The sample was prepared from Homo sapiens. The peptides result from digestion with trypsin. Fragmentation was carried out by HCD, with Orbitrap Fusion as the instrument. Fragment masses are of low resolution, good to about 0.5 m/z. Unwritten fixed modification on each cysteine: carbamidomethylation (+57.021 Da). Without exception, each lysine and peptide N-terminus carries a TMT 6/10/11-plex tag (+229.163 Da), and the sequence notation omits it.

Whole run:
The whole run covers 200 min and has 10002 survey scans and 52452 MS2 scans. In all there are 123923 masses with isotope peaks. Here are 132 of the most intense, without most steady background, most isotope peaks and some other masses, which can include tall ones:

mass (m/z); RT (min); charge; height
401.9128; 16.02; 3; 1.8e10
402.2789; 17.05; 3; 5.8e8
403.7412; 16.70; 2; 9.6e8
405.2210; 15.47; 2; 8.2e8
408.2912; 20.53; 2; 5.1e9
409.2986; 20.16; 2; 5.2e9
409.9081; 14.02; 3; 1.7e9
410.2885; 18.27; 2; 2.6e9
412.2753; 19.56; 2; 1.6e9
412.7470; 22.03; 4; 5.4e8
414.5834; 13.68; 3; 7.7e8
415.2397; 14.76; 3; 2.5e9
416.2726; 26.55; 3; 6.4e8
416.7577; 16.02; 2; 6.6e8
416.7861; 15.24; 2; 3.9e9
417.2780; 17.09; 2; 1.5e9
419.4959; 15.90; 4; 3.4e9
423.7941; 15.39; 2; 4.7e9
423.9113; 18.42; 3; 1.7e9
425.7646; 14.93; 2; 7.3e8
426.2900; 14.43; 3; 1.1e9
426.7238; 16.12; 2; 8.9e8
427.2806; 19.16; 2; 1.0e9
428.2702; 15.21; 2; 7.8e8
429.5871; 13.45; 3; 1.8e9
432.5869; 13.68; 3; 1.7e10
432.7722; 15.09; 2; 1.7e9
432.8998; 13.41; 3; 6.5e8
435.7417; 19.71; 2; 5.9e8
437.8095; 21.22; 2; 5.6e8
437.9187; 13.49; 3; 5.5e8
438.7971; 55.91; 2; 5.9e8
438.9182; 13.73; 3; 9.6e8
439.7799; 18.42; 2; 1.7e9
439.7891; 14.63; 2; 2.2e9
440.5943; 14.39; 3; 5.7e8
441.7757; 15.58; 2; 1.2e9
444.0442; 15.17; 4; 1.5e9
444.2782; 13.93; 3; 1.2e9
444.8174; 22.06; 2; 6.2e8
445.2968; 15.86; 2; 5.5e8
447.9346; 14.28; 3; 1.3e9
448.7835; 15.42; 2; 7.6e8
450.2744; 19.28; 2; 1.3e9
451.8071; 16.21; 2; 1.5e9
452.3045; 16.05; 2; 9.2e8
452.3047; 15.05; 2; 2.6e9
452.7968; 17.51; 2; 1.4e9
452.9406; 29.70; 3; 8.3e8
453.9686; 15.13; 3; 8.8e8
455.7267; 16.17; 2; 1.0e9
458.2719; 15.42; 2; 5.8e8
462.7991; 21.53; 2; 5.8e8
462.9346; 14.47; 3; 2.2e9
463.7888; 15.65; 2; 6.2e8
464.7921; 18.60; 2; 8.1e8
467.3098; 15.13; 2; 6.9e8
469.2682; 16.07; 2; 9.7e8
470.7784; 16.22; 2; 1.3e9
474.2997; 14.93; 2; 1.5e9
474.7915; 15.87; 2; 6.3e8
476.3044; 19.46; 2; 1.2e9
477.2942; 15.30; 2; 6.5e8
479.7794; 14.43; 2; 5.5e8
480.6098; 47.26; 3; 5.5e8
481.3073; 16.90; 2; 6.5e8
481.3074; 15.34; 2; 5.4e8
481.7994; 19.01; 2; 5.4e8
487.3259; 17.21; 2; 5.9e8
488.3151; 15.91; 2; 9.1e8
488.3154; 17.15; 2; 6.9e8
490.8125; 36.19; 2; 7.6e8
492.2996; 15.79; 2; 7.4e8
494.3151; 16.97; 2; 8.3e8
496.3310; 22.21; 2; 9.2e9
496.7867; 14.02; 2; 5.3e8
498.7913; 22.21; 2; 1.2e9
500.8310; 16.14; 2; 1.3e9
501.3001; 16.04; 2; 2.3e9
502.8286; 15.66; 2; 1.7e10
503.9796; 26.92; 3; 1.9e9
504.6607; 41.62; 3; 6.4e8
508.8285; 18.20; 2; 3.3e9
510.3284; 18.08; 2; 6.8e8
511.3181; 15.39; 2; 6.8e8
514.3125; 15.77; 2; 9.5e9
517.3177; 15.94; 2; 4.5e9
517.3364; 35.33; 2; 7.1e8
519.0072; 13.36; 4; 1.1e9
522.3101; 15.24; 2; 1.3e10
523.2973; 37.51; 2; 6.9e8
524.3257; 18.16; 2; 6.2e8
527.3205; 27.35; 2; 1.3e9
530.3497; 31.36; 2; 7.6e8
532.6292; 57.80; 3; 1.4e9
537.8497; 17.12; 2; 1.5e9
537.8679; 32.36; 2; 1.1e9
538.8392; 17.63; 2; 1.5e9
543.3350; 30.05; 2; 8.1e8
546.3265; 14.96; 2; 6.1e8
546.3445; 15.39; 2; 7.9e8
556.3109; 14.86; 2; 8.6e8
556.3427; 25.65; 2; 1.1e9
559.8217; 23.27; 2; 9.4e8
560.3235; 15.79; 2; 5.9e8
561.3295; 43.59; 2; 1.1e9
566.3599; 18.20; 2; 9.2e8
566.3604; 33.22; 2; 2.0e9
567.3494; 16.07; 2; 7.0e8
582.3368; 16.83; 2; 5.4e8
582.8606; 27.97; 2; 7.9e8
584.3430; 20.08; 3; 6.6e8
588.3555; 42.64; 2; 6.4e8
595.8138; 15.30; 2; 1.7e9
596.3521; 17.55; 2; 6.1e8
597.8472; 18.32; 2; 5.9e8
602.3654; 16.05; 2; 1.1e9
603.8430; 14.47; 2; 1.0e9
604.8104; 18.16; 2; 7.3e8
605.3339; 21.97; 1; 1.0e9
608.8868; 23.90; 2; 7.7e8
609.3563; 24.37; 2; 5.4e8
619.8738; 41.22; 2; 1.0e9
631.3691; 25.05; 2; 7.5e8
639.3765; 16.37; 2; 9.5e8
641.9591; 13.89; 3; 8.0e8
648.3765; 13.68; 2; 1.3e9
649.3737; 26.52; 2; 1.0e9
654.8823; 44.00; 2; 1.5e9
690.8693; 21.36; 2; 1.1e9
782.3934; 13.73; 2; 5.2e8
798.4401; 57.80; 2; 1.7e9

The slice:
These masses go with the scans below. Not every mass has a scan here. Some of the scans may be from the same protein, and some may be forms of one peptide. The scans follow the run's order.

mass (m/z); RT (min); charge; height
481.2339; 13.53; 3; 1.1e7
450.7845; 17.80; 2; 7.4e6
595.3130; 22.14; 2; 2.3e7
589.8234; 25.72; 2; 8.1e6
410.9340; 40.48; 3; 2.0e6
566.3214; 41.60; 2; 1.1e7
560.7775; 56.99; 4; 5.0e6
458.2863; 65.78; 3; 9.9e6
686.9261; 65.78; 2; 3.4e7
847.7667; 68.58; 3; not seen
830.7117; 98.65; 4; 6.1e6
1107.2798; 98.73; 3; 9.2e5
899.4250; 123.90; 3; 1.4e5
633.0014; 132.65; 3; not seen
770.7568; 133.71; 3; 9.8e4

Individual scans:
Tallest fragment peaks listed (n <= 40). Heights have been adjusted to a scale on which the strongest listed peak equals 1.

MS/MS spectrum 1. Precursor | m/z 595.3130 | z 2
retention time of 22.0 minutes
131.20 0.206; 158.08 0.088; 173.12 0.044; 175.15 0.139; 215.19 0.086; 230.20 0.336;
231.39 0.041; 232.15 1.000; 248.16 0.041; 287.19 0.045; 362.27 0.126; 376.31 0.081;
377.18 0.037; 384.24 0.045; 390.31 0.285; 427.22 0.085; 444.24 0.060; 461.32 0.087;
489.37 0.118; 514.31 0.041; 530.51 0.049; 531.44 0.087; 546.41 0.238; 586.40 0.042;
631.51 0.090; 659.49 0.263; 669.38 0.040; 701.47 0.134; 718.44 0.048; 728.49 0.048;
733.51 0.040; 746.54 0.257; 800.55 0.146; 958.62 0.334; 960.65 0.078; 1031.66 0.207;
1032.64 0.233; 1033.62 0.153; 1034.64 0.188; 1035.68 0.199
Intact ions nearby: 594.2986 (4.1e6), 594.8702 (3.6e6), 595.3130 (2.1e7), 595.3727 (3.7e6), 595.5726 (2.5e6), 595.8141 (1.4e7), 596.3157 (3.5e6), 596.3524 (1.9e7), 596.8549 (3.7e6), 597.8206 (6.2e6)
Fragment annotation: 175.15 (y1), 215.19 (y2-NH3), 232.15 (y2), 362.27 (a1), 390.31 (b1), 427.22 (y4-NH3), 444.24 (y4), 461.32 (a2), 489.37 (b2), 514.31 (y5-NH3), 531.44 (y5), 546.41 (b3), 586.40 (precursor-H2O²⁺), 631.51 (a4), 659.49 (b4), 701.47 (y7), 718.44 (a5), 728.49 (b5-H2O), 746.54 (b5), 800.55 (y8), 958.62 (b7)
Match: CVGLSPDGR (almost certain)
Source protein: Periodic tryptophan protein 2 homolog (PWP2, Q15269)

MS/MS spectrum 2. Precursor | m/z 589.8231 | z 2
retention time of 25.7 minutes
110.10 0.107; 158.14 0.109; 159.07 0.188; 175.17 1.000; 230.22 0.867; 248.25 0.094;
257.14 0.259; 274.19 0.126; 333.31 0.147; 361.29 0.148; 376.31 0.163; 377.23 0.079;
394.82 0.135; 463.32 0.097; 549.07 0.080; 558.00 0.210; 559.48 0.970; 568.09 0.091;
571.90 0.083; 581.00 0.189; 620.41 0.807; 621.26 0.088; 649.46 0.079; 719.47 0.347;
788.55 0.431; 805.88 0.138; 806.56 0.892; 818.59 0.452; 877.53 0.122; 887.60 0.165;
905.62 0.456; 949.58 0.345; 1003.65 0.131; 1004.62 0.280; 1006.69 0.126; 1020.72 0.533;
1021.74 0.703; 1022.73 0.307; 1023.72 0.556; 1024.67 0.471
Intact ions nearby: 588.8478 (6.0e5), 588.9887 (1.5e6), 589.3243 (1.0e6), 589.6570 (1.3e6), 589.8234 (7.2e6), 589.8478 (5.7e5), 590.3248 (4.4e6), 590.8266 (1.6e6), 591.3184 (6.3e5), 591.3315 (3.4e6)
Fragment annotation: 158.14 (y1-NH3), 175.17 (y1), 274.19 (y2), 333.31 (a1), 361.29 (b1), 559.48 (y5), 581.00 (precursor-H2O²⁺), 620.41 (b4), 621.26 (b4 isotope), 719.47 (b5), 788.55 (b6-H2O), 806.56 (b6), 818.59 (y8), 877.53 (a7), 887.60 (b7-H2O), 905.62 (b7), 1004.62 (b8)
Match: MGSDVSVVR (almost certain)
Source protein: Saccharopine dehydrogenase-like oxidoreductase (SCCPDH, Q8NBX0)

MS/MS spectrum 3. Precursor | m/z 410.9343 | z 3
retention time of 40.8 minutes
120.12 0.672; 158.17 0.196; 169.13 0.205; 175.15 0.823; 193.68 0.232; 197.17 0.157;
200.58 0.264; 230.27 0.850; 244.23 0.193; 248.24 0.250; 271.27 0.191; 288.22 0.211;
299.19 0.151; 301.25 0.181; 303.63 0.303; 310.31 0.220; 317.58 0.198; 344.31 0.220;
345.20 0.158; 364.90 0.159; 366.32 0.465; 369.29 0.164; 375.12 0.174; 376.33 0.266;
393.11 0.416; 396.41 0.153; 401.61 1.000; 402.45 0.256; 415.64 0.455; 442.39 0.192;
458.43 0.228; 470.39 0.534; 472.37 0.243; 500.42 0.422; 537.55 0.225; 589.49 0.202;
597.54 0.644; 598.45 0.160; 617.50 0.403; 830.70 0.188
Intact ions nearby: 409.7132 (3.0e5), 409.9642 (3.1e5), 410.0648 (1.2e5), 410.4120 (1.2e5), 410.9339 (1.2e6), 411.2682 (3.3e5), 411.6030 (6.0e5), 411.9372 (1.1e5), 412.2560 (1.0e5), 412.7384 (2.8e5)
Fragment annotation: 120.12 (imm F), 158.17 (y1-NH3), 175.15 (y1), 193.68 (b1²⁺), 244.23 (b2²⁺), 271.27 (y2-NH3), 288.22 (y2), 299.19 (y5²⁺), 366.32 (b4²⁺), 415.64 (b5²⁺), 470.39 (b2-NH3), 472.37 (b6²⁺), 500.42 (y4), 597.54 (y5), 598.45 (y5 isotope), 830.70 (b5)
Match: RTFPVLLR (almost certain)
Source protein: DNA-dependent protein kinase catalytic subunit (PRKDC, P78527)

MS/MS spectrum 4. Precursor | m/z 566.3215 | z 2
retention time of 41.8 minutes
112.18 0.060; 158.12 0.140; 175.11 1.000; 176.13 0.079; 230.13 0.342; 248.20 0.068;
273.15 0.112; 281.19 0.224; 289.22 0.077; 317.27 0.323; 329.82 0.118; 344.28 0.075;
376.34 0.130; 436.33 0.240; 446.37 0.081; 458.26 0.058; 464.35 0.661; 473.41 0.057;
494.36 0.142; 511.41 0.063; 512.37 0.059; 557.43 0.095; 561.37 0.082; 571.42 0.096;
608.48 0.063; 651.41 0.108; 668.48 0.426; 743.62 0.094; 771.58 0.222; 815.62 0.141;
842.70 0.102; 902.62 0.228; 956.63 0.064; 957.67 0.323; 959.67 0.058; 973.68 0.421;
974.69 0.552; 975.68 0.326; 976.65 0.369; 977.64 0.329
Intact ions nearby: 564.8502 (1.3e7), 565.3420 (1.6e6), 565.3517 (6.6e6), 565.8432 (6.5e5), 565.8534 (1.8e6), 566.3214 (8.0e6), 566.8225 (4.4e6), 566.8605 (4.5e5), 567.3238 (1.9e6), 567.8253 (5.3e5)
Fragment annotation: 158.12 (y1-NH3), 175.11 (y1), 273.15 (y2-NH3), 289.22 (a1), 317.27 (b1), 344.28 (y3-NH3), 436.33 (a2), 446.37 (b2-H2O), 464.35 (b2), 557.43 (precursor-H2O²⁺), 561.37 (b3), 571.42 (y5), 651.41 (y6-NH3), 668.48 (y6), 771.58 (b5), 815.62 (y7), 842.70 (b6), 957.67 (b7)
Match: SFPPLADR (almost certain)
Source protein: DNA-dependent protein kinase catalytic subunit (PRKDC, P78527)

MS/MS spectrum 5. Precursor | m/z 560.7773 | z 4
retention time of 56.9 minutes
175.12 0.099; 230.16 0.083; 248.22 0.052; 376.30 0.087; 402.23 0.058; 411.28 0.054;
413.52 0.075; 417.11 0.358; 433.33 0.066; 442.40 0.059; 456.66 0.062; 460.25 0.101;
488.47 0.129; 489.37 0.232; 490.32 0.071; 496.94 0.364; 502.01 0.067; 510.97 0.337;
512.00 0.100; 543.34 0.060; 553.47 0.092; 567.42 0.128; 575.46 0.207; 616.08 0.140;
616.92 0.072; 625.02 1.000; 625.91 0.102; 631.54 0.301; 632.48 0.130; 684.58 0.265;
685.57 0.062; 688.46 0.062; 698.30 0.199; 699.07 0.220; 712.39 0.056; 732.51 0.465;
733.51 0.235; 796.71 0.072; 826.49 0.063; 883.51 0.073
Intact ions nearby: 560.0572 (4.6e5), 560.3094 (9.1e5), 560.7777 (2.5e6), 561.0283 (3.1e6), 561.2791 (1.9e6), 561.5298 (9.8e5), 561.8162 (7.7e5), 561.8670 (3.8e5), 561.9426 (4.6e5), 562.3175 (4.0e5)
Fragment annotation: 175.12 (y1), 402.23 (y3), 417.11 (b9³⁺), 460.25 (b2), 489.37 (y4), 490.32 (y4 isotope), 496.94 (y9²⁺), 510.97 (b7²⁺), 543.34 (y5-NH3), 567.42 (b8²⁺), 575.46 (b3), 616.08 (b9-H2O²⁺), 625.02 (b9²⁺), 631.54 (y6), 632.48 (y6 isotope), 698.30 (b10²⁺), 712.39 (b4), 732.51 (y7), 733.51 (y7 isotope), 796.71 (b12-H2O²⁺), 826.49 (b5), 883.51 (b6)
Match: DDDHNGHIDFITAASNLR (almost certain)
Source protein: Ubiquitin-like modifier-activating enzyme 6 (UBA6, A0AVT1)

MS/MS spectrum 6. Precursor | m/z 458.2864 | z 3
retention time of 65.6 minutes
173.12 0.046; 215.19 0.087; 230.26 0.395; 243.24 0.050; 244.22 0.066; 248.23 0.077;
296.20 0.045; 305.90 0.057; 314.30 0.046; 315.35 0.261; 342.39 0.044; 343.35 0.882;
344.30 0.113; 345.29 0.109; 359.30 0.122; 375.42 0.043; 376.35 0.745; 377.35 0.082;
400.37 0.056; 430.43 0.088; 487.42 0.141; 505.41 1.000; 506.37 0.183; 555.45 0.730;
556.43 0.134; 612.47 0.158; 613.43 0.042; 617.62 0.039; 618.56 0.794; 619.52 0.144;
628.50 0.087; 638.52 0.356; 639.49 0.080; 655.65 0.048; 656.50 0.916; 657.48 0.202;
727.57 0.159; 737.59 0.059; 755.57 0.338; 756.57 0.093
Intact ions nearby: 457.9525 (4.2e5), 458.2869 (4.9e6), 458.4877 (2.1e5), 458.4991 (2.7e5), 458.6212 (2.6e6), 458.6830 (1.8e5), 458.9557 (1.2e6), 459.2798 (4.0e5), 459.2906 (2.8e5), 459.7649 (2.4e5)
Fragment annotation: 315.35 (a1), 343.35 (b1), 359.30 (y4²⁺), 376.35 (y1), 377.35 (y1 isotope), 487.42 (y2-H2O), 505.41 (y2), 506.37 (y2 isotope), 555.45 (b3), 556.43 (b3 isotope), 618.56 (y3), 619.52 (y3 isotope), 638.52 (b4-H2O), 639.49 (b4-H2O isotope), 656.50 (b4), 657.48 (b4 isotope), 737.59 (b5-H2O), 755.57 (b5), 756.57 (b5 isotope)
Match: IPDTVLEK (almost certain)
Source protein: DNA-dependent protein kinase catalytic subunit (PRKDC, P78527)

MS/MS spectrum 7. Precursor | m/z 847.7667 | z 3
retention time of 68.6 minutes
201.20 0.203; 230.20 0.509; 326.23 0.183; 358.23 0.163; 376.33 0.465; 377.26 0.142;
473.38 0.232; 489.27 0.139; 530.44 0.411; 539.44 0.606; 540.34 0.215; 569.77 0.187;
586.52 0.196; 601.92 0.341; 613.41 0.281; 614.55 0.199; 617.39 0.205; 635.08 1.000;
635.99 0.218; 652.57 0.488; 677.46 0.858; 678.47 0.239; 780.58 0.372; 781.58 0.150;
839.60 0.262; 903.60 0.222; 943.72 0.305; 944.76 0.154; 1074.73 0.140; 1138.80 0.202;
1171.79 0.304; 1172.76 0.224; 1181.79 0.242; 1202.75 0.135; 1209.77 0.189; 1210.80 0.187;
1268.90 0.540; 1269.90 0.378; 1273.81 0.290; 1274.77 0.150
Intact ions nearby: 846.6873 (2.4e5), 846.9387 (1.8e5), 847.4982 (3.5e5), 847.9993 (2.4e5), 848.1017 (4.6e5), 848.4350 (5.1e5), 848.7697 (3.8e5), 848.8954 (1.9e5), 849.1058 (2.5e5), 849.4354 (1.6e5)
Fragment annotation: 376.33 (y1), 377.26 (y1 isotope), 530.44 (b3), 539.44 (y2), 540.34 (y2 isotope), 586.52 (y7²⁺), 601.92 (b10²⁺), 635.08 (y8²⁺), 652.57 (y3), 677.46 (b4), 678.47 (b4 isotope), 780.58 (y4), 781.58 (y4 isotope), 903.60 (b6), 943.72 (y5), 944.76 (y5 isotope), 1074.73 (y6), 1171.79 (y7), 1172.76 (y7 isotope), 1202.75 (b10), 1268.90 (y8), 1269.90 (y8 isotope), 1273.81 (b11), 1274.77 (b11 isotope)
Match: ATQM(ox)PEGGQGAPPMYQLYK (almost certain)
Source protein: DNA-dependent protein kinase catalytic subunit (PRKDC, P78527)

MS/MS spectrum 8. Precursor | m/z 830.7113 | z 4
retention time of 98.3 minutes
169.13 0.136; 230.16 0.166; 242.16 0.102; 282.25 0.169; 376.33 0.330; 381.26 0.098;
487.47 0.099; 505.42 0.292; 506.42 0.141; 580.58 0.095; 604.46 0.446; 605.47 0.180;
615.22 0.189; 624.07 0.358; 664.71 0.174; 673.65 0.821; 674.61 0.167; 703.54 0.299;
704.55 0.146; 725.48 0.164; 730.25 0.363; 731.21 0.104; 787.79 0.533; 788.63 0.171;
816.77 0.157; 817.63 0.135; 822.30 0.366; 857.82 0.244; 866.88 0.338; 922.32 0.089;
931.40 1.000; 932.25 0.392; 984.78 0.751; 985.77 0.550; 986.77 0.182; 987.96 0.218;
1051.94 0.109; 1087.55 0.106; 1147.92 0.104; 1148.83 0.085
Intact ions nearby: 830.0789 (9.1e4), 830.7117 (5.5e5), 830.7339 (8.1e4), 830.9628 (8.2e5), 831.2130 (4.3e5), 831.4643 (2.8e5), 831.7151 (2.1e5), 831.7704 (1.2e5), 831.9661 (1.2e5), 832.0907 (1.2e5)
Fragment annotation: 376.33 (y1), 505.42 (y2), 580.58 (b6²⁺), 604.46 (y3), 605.47 (y3 isotope), 624.07 (b7²⁺), 673.65 (b8²⁺), 703.54 (y4), 704.55 (y4 isotope), 730.25 (b9²⁺), 787.79 (b10²⁺), 866.88 (b12²⁺), 931.40 (b13²⁺ or y15²⁺), 984.78 (y7), 985.77 (y7 isotope), 987.96 (b14²⁺ or y16²⁺), 1051.94 (b15²⁺), 1087.55 (b16²⁺)
Match: KEEENASVIDSAELQAYPALVVEK (almost certain)
Source protein: DNA-dependent protein kinase catalytic subunit (PRKDC, P78527)

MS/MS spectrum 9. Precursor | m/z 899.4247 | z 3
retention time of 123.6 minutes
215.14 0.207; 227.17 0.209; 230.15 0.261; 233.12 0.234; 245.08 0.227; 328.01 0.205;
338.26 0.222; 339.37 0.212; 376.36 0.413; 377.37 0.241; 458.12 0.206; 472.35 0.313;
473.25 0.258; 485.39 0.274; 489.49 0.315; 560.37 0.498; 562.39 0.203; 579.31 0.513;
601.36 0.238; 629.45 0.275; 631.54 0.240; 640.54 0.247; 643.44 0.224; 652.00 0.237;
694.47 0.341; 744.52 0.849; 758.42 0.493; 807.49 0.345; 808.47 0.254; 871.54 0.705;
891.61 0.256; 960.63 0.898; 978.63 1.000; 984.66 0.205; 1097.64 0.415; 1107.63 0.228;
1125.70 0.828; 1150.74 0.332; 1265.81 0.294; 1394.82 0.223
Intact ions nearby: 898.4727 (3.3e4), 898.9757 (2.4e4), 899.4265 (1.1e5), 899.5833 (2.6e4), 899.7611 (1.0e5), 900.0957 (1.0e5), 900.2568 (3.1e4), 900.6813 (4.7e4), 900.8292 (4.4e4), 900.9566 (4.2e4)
Fragment annotation: 338.26 (y2), 485.39 (y3), 629.45 (b4), 643.44 (y5), 744.52 (b5), 758.42 (y6), 871.54 (y7), 891.61 (b6), 960.63 (b7-H2O), 978.63 (b7), 984.66 (y8), 1097.64 (b18-H2O²⁺ or a8), 1107.63 (b8-H2O), 1125.70 (b8)
Match: SPSQDFSFIEDTEILDSAM(ox)YR (almost certain)
Source protein: 182 kDa tankyrase-1-binding protein (TNKS1BP1, Q9C0C2)

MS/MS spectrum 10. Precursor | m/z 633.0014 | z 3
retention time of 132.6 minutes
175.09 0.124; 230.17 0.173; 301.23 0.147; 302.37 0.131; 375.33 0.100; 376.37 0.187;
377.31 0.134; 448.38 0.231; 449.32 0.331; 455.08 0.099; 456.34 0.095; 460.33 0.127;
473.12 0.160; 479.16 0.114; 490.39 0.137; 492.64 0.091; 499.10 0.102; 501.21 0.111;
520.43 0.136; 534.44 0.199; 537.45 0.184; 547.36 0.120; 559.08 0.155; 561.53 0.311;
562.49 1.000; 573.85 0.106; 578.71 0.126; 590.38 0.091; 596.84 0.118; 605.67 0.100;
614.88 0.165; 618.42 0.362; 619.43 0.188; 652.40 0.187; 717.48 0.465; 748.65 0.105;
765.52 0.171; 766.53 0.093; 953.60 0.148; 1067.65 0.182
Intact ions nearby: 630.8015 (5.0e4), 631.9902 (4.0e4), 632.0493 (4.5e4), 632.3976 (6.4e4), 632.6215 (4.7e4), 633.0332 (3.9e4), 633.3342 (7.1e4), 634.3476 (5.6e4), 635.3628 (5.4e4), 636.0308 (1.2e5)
Fragment annotation: 175.09 (y1), 460.33 (b2), 473.12 (b7²⁺), 534.44 (y9²⁺), 537.45 (y4), 547.36 (b3), 618.42 (b4), 619.43 (b4 isotope), 652.40 (y5), 717.48 (b5), 765.52 (y6), 766.53 (y6 isotope), 953.60 (y8), 1067.65 (y9)
Match: MVSAVLNGMLDQSFR (almost certain)
Source protein: DNA-dependent protein kinase catalytic subunit (PRKDC, P78527)

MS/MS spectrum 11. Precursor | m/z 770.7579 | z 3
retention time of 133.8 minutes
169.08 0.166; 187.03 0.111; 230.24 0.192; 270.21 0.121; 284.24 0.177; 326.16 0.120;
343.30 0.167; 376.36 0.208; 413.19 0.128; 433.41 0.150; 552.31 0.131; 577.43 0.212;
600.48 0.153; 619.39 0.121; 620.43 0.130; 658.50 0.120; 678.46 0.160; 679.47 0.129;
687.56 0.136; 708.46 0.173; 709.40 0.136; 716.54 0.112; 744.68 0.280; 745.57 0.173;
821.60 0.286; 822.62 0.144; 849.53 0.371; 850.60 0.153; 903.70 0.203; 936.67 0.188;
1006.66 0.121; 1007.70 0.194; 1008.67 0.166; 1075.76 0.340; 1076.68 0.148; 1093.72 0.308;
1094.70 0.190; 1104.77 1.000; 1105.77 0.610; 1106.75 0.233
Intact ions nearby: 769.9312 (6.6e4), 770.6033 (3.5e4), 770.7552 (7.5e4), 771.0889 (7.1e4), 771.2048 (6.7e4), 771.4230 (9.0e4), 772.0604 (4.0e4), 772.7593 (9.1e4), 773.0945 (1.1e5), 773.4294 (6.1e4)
Fragment annotation: 343.30 (b1), 552.31 (y4), 600.48 (b4), 687.56 (b5), 708.46 (y6), 716.54 (a6), 744.68 (b6), 821.60 (y7), 822.62 (y7 isotope), 936.67 (y8), 1006.66 (b8), 1007.70 (y9), 1075.76 (b9-H2O), 1076.68 (b9-H2O isotope), 1093.72 (b9), 1094.70 (b9 isotope), 1104.77 (y10), 1105.77 (y10 isotope)
Match: IIGSSGFDSIPADLGVIYTR (almost certain)
Source protein: Saccharopine dehydrogenase-like oxidoreductase (SCCPDH, Q8NBX0)

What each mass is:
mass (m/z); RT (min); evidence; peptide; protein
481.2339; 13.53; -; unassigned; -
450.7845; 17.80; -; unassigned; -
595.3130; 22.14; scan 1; CVGLSPDGR; PWP2
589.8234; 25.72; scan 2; MGSDVSVVR; SCCPDH
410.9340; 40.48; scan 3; RTFPVLLR; PRKDC
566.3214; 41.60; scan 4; SFPPLADR; PRKDC
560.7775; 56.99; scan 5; DDDHNGHIDFITAASNLR; UBA6
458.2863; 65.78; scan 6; IPDTVLEK; PRKDC
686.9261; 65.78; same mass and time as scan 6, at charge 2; IPDTVLEK; PRKDC
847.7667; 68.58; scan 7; ATQM(ox)PEGGQGAPPMYQLYK; PRKDC
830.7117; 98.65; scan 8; KEEENASVIDSAELQAYPALVVEK; PRKDC
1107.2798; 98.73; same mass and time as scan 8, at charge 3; KEEENASVIDSAELQAYPALVVEK; PRKDC
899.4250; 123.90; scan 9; SPSQDFSFIEDTEILDSAM(ox)YR; TNKS1BP1
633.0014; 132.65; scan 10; MVSAVLNGMLDQSFR; PRKDC
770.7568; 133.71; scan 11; IIGSSGFDSIPADLGVIYTR; SCCPDH

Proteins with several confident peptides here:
- Scans 2 and 11: 2 peptides of Saccharopine dehydrogenase-like oxidoreductase (SCCPDH, Q8NBX0). These scans cover residues 148-167 and 249-257 of its 429 residues.
- Scans 3, 4, 6, 7, 8 and 10: 6 peptides of DNA-dependent protein kinase catalytic subunit (PRKDC, P78527). These scans cover residues 166-173, 945-971, 1592-1606, 2370-2377 and 3426-3449 of its 4128 residues.